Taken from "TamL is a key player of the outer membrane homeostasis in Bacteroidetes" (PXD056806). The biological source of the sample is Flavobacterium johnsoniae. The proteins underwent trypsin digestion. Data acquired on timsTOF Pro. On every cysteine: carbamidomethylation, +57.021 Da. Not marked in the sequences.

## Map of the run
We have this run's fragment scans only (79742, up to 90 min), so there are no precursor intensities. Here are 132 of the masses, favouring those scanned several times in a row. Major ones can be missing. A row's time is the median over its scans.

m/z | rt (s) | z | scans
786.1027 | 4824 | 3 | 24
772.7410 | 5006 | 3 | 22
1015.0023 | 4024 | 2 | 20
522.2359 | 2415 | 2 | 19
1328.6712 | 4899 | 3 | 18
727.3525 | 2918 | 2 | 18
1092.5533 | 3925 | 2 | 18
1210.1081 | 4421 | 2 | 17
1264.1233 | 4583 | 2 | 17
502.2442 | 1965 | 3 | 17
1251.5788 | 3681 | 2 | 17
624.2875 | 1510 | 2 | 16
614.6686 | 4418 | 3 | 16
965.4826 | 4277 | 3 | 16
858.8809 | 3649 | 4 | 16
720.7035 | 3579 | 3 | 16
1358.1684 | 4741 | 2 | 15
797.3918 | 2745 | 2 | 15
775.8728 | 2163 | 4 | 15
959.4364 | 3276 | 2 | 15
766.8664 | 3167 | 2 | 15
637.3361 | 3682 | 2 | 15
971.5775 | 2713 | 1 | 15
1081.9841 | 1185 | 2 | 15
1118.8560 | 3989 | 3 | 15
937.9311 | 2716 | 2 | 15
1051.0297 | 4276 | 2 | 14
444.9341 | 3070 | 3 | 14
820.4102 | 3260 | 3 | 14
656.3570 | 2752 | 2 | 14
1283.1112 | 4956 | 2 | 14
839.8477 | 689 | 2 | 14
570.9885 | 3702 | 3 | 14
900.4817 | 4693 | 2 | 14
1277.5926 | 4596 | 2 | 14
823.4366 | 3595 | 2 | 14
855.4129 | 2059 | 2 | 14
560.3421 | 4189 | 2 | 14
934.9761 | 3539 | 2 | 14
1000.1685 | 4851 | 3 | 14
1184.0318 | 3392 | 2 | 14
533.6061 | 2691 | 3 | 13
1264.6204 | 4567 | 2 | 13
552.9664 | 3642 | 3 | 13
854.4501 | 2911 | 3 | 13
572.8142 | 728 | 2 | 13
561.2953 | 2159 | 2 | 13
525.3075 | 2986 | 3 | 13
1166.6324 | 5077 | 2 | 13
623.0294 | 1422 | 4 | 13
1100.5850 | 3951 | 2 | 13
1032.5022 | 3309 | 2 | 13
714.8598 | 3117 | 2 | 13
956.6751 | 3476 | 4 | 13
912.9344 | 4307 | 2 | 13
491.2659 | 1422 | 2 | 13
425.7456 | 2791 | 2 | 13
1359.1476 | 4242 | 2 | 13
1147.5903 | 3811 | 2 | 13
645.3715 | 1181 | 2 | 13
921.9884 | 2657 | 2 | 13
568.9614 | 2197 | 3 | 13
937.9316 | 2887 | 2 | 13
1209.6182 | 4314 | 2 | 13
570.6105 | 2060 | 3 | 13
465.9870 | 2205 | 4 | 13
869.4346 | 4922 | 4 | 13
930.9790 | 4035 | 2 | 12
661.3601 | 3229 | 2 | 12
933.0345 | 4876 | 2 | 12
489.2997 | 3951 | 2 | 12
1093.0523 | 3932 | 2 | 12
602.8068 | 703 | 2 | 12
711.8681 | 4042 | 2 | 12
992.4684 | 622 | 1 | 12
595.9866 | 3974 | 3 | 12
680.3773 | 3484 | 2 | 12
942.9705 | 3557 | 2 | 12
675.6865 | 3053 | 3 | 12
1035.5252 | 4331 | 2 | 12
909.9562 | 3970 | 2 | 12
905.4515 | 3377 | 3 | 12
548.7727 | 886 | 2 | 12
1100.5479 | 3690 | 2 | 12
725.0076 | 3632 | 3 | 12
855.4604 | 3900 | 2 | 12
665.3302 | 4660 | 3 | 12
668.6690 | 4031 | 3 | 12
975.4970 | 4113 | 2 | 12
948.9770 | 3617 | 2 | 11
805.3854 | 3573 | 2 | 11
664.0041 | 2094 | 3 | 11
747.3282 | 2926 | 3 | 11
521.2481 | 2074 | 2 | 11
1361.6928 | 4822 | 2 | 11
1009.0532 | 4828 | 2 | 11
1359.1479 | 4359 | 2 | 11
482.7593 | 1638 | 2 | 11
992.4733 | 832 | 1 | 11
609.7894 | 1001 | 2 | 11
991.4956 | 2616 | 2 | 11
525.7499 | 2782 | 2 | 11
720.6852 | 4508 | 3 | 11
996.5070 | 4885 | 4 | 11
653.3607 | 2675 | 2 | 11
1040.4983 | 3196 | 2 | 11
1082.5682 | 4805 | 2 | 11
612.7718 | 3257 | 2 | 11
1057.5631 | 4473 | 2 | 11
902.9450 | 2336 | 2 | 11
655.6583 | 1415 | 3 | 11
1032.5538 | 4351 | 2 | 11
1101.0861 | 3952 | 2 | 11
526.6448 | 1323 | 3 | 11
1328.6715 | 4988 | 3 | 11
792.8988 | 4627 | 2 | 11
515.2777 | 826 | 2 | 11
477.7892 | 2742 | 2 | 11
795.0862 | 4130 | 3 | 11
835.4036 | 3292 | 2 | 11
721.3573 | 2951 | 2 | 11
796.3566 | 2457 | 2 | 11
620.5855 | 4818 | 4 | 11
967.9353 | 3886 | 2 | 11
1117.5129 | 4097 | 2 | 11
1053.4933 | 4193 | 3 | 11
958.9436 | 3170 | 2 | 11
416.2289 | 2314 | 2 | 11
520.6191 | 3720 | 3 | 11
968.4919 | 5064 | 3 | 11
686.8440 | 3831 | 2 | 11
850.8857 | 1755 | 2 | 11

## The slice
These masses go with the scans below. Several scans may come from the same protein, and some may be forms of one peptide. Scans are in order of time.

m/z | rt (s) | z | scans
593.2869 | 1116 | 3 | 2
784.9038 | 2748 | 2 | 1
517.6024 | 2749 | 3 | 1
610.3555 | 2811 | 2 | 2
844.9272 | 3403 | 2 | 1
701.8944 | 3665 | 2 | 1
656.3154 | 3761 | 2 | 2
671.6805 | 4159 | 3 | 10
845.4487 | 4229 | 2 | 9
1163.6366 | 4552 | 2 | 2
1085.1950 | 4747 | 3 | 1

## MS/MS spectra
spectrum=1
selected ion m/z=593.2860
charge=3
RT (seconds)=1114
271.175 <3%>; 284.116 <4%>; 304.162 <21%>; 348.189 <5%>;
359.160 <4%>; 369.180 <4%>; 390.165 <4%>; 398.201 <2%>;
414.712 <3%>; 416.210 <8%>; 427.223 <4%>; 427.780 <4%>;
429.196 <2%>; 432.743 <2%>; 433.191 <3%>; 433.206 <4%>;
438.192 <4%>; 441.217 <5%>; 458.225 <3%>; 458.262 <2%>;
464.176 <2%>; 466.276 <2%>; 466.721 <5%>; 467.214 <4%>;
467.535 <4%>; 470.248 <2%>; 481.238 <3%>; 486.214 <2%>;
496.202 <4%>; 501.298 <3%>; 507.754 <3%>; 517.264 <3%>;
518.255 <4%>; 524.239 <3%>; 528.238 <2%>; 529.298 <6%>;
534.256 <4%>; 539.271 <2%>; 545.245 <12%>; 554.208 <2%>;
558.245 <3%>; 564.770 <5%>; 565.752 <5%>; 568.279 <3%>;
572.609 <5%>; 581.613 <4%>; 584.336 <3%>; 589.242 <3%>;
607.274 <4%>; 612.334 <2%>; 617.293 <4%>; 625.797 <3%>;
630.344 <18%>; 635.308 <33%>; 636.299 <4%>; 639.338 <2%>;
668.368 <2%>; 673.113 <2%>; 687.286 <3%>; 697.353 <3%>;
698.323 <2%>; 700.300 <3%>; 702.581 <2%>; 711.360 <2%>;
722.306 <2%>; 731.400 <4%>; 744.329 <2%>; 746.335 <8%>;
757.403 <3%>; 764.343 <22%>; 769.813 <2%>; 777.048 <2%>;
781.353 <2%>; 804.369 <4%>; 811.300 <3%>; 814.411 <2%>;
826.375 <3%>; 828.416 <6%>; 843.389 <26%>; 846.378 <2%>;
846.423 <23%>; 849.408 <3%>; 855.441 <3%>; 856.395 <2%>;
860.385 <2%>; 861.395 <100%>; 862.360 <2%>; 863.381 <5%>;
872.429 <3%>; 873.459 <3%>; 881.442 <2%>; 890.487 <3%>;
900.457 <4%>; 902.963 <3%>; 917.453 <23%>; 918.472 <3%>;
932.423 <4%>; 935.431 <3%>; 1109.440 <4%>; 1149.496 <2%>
Interpreted peaks:
* 304.16 = y2
* 433.21 = y3
* 534.26 = y4
* 635.31 = y5
* 764.34 = y6
* 861.40 = y7
* 932.42 = y8
* 466.72 = y8²⁺
* 524.24 = y9²⁺
* 416.21 = b4
* 529.30 = b5
* 630.34 = b6
* 731.40 = b7
* 846.42 = b8
* 917.45 = b9
* 507.75 = b10²⁺
* 617.29 = y5-H2O
* 746.34 = y6-H2O
* 843.39 = y7-H2O
* 565.75 = y10-H2O²⁺
* 781.35 = y14-NH3²⁺
* 398.20 = b4-H2O
* 612.33 = b6-H2O
* 828.42 = b8-H2O
* 414.71 = b8-H2O²⁺
* 429.20 = internal PETT
* 458.26 = internal KTDI
* 558.25 = internal PETTE
* 687.29 = internal PETTEE
Sequence: AKTDITTDAPETTEER
How sure: 99%

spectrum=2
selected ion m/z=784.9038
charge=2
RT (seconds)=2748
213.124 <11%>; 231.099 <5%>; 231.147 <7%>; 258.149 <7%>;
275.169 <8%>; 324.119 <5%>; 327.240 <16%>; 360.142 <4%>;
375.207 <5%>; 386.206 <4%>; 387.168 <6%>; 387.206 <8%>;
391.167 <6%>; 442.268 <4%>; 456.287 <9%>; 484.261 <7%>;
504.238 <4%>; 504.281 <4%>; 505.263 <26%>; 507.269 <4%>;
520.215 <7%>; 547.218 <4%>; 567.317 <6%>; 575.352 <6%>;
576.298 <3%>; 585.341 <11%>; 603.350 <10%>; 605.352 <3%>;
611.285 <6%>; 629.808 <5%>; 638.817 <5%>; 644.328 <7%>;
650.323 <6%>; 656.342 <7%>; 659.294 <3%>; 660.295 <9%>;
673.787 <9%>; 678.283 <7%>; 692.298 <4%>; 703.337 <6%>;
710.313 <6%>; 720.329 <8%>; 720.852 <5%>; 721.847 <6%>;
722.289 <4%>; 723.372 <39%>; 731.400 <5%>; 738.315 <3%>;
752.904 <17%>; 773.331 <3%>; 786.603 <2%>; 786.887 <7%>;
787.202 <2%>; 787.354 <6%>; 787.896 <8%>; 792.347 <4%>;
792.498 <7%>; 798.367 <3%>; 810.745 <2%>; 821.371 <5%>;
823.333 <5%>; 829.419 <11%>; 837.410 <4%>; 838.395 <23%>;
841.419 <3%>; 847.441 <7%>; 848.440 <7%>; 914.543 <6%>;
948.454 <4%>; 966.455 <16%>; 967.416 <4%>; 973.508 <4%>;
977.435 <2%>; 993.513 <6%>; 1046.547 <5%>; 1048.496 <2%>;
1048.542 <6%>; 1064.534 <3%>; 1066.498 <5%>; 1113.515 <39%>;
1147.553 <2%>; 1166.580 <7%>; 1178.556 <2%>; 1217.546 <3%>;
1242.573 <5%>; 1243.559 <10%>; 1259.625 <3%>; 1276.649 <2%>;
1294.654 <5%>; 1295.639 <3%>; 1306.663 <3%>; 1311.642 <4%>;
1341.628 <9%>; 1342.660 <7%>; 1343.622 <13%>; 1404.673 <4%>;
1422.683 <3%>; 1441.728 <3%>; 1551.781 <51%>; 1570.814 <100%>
Interpreted peaks:
* 275.17 = y2
* 505.26 = y4
* 576.30 = y5
* 723.37 = y6
* 838.40 = y7
* 966.46 = y8
* 1113.52 = y9
* 1242.57 = y10
* 1341.63 = y11
* 720.85 = y12²⁺
* 327.24 = b3
* 456.29 = b4
* 603.35 = b5
* 731.40 = b6
* 993.51 = b8
* 1064.53 = b9
* 1294.65 = b11
* 1422.68 = b12
* 258.15 = y2-NH3
* 386.21 = y3-H2O
* 821.37 = y7-NH3
* 948.45 = y8-H2O
* 585.34 = b5-H2O
* 829.42 = b7-NH3
* 1046.55 = b9-H2O
* 638.82 = b11-H2O²⁺
* 1404.67 = b12-H2O
* 703.34 = b12-NH3²⁺
* 575.35 = a5
Sequence: KVVEFQDFATEQK
How sure: 99%

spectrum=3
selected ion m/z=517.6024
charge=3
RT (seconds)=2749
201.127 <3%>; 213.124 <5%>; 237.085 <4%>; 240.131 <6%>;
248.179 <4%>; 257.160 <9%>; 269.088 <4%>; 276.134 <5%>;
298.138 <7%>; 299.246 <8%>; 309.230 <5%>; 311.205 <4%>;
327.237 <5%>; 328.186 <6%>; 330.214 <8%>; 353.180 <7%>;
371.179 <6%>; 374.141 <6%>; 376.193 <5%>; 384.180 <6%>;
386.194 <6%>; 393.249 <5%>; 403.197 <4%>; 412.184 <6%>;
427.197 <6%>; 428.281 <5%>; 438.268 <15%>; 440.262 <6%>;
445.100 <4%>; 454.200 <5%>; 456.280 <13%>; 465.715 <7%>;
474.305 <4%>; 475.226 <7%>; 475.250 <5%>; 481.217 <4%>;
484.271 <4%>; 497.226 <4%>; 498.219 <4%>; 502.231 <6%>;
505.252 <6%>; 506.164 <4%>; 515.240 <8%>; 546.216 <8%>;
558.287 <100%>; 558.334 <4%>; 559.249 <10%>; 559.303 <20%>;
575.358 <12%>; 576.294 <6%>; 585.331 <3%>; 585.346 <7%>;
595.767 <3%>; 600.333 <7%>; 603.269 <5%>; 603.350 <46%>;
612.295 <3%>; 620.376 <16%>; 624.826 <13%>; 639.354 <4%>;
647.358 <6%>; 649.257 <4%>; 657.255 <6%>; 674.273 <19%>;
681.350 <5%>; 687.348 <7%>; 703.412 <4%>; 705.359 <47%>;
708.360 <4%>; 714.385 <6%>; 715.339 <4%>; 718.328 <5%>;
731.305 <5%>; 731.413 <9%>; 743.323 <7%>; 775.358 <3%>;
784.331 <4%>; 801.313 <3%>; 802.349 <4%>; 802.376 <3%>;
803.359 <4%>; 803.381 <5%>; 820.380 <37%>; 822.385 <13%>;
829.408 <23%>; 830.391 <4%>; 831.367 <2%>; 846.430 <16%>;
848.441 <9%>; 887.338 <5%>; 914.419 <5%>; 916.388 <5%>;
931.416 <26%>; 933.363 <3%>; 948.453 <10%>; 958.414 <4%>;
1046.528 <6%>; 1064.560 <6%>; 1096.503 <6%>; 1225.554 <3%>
Interpreted peaks:
* 558.29 = y5
* 705.36 = y6
* 353.18 = y6²⁺
* 820.38 = y7
* 948.45 = y8
* 327.24 = b3
* 456.28 = b4
* 603.35 = b5
* 731.41 = b6
* 846.43 = b7
* 1064.56 = b9
* 257.16 = y2-H2O
* 687.35 = y6-H2O
* 802.38 = y7-H2O
* 803.36 = y7-NH3
* 931.42 = y8-NH3
* 465.72 = y8-H2O²⁺
* 309.23 = b3-H2O
* 438.27 = b4-H2O
* 585.35 = b5-H2O
* 714.39 = b6-NH3
* 829.41 = b7-NH3
* 1046.53 = b9-H2O
* 299.25 = a3
* 575.36 = a5
* 703.41 = a6
* 276.13 = internal FQ
* 328.19 = internal VVE
* 412.18 = internal AT[Dehydrated]EQ
Sequence: KVVEFQDFAT[Dehydrated]EQK
How sure: 35%
Runners-up: KVVEFQDFATE[Dehydrated]QK, 20%
The site of the modification is ambiguous.

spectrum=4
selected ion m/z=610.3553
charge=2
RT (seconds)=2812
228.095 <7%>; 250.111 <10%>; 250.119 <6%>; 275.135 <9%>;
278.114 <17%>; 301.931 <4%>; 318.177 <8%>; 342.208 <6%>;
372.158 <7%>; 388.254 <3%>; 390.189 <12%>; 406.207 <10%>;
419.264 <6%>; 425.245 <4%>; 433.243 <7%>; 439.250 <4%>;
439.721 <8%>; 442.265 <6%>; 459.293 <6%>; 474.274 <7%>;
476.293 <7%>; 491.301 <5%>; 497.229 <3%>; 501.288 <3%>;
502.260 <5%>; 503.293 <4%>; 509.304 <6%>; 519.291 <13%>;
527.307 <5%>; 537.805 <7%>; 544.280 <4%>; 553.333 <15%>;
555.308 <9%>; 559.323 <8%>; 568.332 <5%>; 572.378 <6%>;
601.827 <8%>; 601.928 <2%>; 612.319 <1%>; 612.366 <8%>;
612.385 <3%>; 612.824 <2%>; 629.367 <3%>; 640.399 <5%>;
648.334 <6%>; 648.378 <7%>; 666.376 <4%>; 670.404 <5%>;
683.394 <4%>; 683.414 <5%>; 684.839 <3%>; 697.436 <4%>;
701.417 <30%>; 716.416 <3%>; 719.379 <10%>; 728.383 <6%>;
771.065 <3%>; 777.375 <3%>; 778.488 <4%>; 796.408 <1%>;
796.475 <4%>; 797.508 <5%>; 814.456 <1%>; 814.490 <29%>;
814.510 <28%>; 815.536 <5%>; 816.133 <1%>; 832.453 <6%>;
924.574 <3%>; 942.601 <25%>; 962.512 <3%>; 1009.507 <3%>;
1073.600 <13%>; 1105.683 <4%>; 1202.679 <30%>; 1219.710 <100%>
Interpreted peaks:
* 388.25 = y3
* 459.29 = y4
* 572.38 = y5
* 701.42 = y6
* 814.51 = y7
* 942.60 = y8
* 553.33 = y9²⁺
* 278.11 = b2
* 406.21 = b3
* 519.29 = b4
* 648.33 = b5
* 832.45 = b7
* 1073.60 = b9
* 442.27 = y4-NH3
* 683.41 = y6-H2O
* 342.21 = y6-H2O²⁺
* 924.57 = y8-H2O
* 501.29 = b4-H2O
* 502.26 = b4-NH3
* 814.46 = b7-H2O
* 250.12 = a2
* 491.30 = a4
* 1219.71 = parent
Sequence: NYKIEIAQIK
How sure: 99%

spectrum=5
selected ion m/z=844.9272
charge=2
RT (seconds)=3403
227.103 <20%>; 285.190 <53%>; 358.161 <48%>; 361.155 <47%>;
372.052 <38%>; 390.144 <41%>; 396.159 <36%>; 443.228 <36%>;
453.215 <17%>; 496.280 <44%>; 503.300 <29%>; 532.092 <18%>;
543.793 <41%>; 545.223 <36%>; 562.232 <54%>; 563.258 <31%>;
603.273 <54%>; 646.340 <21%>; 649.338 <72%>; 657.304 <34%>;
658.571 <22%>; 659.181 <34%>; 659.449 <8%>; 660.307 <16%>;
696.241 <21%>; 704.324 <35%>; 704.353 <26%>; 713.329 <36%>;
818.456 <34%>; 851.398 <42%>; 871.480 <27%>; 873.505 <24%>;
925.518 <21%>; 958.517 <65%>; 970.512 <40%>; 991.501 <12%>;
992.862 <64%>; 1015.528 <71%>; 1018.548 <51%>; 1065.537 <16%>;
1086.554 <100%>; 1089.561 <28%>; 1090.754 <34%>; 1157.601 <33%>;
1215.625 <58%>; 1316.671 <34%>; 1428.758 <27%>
Interpreted peaks:
* 503.30 = y4
* 958.52 = y8
* 1015.53 = y9
* 1086.55 = y10
* 543.79 = y10²⁺
* 1215.63 = y11
* 361.16 = b3
* 603.27 = b5
* 713.33 = b7-H2O
Sequence: CTVIEAGPCVVTQVR
How sure: 65%

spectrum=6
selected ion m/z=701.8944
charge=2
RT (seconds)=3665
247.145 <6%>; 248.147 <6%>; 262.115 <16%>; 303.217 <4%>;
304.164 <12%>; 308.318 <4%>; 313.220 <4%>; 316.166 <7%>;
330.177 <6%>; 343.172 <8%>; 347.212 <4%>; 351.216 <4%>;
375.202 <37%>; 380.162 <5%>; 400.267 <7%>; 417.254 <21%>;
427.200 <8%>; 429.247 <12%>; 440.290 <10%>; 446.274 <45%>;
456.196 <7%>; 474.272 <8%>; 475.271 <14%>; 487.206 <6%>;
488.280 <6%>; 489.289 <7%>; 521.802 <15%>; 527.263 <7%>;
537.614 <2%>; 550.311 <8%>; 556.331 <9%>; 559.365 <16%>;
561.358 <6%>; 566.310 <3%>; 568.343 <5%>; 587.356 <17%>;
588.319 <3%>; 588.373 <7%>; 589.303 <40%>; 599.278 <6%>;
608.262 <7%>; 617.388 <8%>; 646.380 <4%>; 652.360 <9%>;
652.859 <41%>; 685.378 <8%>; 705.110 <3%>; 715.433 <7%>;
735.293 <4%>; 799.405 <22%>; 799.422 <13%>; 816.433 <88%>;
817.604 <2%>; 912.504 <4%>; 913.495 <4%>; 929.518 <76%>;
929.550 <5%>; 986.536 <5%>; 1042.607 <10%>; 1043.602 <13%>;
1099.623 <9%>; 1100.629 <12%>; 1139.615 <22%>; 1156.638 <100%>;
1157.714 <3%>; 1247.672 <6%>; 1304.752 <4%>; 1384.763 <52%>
Interpreted peaks:
* 303.22 = y2
* 417.25 = y3
* 589.30 = y5
* 816.43 = y7
* 929.52 = y8
* 1042.61 = y9
* 521.80 = y9²⁺
* 1099.62 = y10
* 550.31 = y10²⁺
* 1156.64 = y11
* 652.36 = y12²⁺
* 247.15 = b2
* 304.16 = b3
* 474.27 = b5
* 587.36 = b6
* 986.54 = b10
* 799.41 = y7-NH3
* 912.50 = y8-NH3
* 1139.62 = y11-NH3
* 343.17 = b4-H2O
* 446.27 = a5
* 559.37 = a6
* 375.20 = internal FGGL
* 1043.60 = y9 iso1
* 1100.63 = y10 iso1
Sequence: VFGGLINLGDNKR
How sure: 99%

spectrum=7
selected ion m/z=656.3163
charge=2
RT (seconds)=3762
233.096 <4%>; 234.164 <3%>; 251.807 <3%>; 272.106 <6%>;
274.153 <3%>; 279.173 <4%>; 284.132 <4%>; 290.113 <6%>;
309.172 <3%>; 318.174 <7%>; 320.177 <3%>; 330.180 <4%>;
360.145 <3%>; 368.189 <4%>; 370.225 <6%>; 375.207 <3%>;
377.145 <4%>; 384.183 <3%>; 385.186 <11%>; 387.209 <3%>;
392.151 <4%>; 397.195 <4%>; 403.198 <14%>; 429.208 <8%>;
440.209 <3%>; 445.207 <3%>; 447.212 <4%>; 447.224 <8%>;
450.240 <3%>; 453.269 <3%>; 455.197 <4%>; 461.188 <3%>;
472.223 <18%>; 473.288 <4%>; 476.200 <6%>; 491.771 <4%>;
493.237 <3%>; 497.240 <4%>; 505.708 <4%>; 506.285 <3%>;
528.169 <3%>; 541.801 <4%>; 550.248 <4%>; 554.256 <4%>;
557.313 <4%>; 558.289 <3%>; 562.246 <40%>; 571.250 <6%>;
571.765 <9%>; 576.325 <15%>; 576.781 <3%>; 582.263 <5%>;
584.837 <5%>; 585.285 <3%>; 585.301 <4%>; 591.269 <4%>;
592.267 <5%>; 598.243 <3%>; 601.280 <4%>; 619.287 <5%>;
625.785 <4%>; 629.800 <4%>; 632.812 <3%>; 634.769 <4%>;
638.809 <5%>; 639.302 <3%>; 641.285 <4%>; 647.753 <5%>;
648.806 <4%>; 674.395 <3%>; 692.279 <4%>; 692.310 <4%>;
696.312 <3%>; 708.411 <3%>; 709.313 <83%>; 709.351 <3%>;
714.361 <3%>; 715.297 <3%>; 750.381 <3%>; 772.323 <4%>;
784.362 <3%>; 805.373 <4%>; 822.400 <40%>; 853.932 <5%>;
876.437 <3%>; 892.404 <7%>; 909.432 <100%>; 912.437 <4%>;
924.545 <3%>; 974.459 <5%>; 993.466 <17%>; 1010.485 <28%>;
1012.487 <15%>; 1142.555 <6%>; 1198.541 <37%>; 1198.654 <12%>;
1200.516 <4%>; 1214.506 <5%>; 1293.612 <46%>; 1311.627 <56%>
Interpreted peaks:
* 318.17 = y3
* 447.22 = y4
* 562.25 = y5
* 709.31 = y6
* 822.40 = y7
* 909.43 = y8
* 1010.49 = y9
* 1198.54 = y11
* 403.20 = b4
* 750.38 = b7
* 429.21 = y4-H2O
* 692.28 = y6-NH3
* 805.37 = y7-NH3
* 892.40 = y8-NH3
* 993.47 = y9-NH3
* 591.27 = y11-NH3²⁺
* 385.19 = b4-H2O
* 472.22 = b5-H2O
* 585.30 = b6-H2O
* 274.15 = a3
* 375.21 = a4
* 1311.63 = parent
* 233.10 = internal MT
Sequence: IGMTSIFDENGK
How sure: 99%

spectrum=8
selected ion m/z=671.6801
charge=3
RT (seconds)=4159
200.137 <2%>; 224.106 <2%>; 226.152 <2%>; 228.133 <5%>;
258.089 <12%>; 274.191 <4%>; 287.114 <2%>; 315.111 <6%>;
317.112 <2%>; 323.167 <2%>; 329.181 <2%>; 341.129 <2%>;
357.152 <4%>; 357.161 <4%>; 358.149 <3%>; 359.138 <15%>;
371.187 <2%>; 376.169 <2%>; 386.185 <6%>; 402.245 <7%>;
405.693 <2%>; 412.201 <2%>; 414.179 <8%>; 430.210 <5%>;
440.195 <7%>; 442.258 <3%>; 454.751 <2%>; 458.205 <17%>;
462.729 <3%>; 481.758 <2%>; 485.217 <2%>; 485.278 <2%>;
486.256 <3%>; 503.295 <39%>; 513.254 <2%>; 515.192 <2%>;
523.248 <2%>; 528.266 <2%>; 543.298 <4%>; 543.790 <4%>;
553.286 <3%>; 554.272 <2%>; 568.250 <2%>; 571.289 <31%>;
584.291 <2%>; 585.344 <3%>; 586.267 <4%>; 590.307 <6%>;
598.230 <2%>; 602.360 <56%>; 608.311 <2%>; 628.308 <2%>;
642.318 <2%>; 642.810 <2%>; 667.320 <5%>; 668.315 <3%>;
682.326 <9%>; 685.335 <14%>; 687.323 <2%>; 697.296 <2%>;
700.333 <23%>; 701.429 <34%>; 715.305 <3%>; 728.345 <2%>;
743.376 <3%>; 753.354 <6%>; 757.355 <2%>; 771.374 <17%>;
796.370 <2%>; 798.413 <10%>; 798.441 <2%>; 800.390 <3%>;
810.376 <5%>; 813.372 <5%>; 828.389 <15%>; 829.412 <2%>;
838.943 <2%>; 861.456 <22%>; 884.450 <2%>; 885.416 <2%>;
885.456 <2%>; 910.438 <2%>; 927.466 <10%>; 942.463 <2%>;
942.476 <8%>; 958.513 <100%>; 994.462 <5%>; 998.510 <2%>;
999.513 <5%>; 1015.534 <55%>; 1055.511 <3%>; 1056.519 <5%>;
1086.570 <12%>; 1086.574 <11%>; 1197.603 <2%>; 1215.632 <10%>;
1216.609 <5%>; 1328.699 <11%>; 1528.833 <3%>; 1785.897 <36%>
Interpreted peaks:
* 274.19 = y2
* 402.25 = y3
* 503.30 = y4
* 602.36 = y5
* 701.43 = y6
* 861.46 = y7
* 958.51 = y8
* 1015.53 = y9
* 1086.57 = y10
* 543.79 = y10²⁺
* 608.31 = y11²⁺
* 1328.70 = y12
* 1528.83 = y14
* 1785.90 = y16
* 228.13 = b2
* 485.22 = b4
* 586.27 = b5
* 685.34 = b6
* 798.41 = b7
* 927.47 = b8
* 998.51 = b9
* 1055.51 = b10
* 485.28 = y4-H2O
* 585.34 = y5-NH3
* 1197.60 = y11-H2O
* 884.45 = y16-H2O²⁺
* 568.25 = b5-H2O
* 667.32 = b6-H2O
* 668.32 = b6-NH3
* 910.44 = b8-NH3
* 200.14 = a2
* 258.09 = internal PC
* 315.11 = internal GPC
* 329.18 = internal VTQ
* 341.13 = internal PCT-H2O
* 357.16 = internal PCV
* 359.14 = internal PCT
* 414.18 = internal GPCV
* 458.21 = internal PCTV
* 571.29 = internal PCTVI
* 700.33 = internal PCTVIE
Sequence: NIPCTVIEAGPCVVTQVR
How sure: 99%

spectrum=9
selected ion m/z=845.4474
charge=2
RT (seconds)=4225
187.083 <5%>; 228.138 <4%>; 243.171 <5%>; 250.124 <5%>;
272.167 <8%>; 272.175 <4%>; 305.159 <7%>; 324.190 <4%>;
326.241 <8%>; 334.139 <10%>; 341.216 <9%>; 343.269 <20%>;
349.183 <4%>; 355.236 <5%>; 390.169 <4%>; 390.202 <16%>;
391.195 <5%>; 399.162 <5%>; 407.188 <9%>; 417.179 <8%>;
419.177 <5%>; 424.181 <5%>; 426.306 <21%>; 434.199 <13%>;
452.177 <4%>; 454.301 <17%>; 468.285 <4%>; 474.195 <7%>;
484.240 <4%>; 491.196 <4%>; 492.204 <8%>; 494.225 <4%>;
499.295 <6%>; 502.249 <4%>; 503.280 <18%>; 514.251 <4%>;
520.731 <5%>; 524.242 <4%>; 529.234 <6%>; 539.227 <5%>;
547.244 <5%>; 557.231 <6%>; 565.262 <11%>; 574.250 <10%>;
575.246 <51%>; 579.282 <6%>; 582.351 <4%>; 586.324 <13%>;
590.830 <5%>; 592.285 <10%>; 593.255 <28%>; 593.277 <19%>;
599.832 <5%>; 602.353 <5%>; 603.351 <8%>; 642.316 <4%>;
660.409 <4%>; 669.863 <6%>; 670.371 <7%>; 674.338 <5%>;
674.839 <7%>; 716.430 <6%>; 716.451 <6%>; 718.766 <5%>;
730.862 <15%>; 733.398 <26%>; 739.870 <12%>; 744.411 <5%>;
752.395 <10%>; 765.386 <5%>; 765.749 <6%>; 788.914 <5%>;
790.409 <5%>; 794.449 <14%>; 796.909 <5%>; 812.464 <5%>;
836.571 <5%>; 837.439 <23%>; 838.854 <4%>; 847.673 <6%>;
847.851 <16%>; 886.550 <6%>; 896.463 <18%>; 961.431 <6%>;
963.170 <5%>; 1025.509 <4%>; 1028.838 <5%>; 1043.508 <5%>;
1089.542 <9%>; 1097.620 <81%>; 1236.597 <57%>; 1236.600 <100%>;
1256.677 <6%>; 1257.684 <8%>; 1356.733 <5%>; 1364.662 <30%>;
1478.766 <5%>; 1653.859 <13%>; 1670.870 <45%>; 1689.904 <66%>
Interpreted peaks:
* 272.18 = y2
* 499.30 = y4
* 586.32 = y5
* 733.40 = y6
* 896.46 = y7
* 1025.51 = y8
* 1236.60 = y10
* 1364.66 = y11
* 788.91 = y13²⁺
* 326.24 = b3
* 454.30 = b4
* 794.45 = b7
* 730.86 = y12-NH3²⁺
* 426.31 = a4
* 1689.90 = parent
* 341.22 = internal VLQ
Sequence: IVLQPNEYFSQVPR
How sure: 99%
Likely interfering peptide: ANFTGTPDGLIVIENK, charge 2, m/z 844.94; its peaks: y4 503.28, y5 602.35, y10 1097.62, y13 1356.73

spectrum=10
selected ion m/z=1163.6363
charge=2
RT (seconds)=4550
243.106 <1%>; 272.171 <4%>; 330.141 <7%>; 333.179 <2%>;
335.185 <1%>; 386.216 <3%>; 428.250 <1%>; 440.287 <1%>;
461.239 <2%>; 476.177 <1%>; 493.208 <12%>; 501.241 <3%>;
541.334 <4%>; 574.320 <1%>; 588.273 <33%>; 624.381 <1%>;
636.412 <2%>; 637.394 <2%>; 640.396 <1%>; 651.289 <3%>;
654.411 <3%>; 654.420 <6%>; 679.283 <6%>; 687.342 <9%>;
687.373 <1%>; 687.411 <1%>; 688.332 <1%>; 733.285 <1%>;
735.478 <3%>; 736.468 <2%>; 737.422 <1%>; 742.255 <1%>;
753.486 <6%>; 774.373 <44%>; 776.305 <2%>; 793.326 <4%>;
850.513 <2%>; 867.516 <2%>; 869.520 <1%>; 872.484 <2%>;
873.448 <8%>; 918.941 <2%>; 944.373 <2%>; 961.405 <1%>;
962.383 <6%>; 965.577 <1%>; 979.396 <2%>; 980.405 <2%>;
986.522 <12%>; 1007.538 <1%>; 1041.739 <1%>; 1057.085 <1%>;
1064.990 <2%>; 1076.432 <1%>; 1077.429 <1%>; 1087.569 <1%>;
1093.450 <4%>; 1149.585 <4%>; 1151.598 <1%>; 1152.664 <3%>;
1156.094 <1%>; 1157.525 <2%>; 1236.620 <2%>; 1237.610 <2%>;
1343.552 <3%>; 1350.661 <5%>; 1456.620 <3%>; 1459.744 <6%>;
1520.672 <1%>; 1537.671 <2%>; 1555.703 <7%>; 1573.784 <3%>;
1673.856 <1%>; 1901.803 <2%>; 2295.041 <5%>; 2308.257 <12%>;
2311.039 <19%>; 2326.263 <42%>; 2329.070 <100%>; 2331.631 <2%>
Interpreted peaks:
* 333.18 = y3
* 461.24 = y4
* 574.32 = y5
* 687.41 = y6
* 872.48 = y8
* 1087.57 = y11
* 1459.74 = y15
* 1573.78 = y16
* 541.33 = b5
* 654.42 = b6
* 753.49 = b7
* 1152.66 = b11
* 636.41 = b6-H2O
* 637.39 = b6-NH3
* 735.48 = b7-H2O
* 736.47 = b7-NH3
* 850.51 = b8-NH3
* 2326.26 = parent
Sequence: TIVINLVNPTSSGGTANLLQDAK
How sure: 90%

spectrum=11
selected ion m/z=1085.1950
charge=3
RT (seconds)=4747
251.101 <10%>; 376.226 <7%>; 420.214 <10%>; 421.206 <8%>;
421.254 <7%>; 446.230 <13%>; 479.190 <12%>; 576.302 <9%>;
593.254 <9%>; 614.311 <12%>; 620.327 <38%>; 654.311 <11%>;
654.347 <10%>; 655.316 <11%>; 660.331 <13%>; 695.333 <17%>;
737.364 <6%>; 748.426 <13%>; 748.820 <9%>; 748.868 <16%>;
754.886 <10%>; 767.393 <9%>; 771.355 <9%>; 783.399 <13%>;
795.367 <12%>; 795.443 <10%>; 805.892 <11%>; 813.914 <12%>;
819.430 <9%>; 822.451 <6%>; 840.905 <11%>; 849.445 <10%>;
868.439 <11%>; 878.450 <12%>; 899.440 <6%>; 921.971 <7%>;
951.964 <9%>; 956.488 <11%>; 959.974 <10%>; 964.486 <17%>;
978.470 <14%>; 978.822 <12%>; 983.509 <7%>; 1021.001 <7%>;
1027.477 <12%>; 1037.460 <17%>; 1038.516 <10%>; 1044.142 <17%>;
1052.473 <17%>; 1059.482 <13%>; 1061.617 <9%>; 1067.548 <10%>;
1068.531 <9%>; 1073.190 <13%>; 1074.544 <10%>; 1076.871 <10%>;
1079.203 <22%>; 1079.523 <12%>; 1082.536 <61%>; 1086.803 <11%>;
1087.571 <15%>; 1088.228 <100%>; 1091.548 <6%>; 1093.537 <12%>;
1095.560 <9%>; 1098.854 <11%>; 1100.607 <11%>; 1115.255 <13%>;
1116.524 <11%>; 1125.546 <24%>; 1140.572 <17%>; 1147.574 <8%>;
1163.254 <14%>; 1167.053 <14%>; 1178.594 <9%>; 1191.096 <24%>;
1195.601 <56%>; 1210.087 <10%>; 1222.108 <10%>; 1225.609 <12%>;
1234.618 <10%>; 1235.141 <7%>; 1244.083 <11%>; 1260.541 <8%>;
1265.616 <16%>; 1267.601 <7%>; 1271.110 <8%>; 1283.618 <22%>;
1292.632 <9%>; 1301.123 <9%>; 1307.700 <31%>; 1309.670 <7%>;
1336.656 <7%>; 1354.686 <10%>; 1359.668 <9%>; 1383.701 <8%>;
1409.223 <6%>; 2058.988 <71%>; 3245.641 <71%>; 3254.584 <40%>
Interpreted peaks:
* 420.21 = y4
* 620.33 = y6
* 1265.62 = y12
* 1336.66 = y13
* 2058.99 = y19
* 1079.52 = y20²⁺
* 1244.08 = y23²⁺
* 376.23 = b3
* 654.31 = b5
* 767.39 = b6
* 868.44 = b7
* 1195.60 = b10
* 1292.63 = b11
* 660.33 = y13-NH3²⁺
* 1021.00 = y19-H2O²⁺
* 964.49 = b8-H2O
* 1178.59 = b10-NH3
* 1079.20 = parent-H2O³⁺
Sequence: VYLYDLTNNVPLADYYADQTTSLTVGDTK
How sure: 90%

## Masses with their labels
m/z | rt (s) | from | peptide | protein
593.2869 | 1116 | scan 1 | AKTDITTDAPETTEER | Hypothetical lipoprotein (A5FLQ8)
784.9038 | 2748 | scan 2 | KVVEFQDFATEQK | rplC
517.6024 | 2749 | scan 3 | KVVEFQDFAT[Dehydrated]EQK (only a guess) | rplC, if the peptide is right
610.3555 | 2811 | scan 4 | NYKIEIAQIK | DNA segregation ATPase FtsK/SpoIIIE, S-DNA-T family (A0A1M5Q2U8)
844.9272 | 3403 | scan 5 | CTVIEAGPCVVTQVR (uncertain) | rplC, if the peptide is right
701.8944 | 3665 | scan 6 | VFGGLINLGDNKR | Hypothetical lipoprotein (A5FLQ8)
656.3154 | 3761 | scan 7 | IGMTSIFDENGK | rplC
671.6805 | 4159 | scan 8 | NIPCTVIEAGPCVVTQVR | rplC
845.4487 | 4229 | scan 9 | IVLQPNEYFSQVPR | Hypothetical lipoprotein (A5FLQ8)
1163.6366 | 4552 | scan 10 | TIVINLVNPTSSGGTANLLQDAK | Hypothetical lipoprotein (A5FLQ8)
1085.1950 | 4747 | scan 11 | VYLYDLTNNVPLADYYADQTTSLTVGDTK | Hypothetical lipoprotein (A5FLQ8)

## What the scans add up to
- Scans 1, 6, 9, 10 and 11: 5 peptides of Hypothetical lipoprotein (Fjoh_0823, A5FLQ8). These scans cover residues 286-324, 400-428, 433-445 and 491-504 of its 538 residues.
- Scans 2, 7 and 8: 3 peptides of Large ribosomal subunit protein uL3 (rplC, A5FMY1). These scans cover residues 9-38 and 78-90 of its 205 residues. Scans 3 and 5 may belong here too.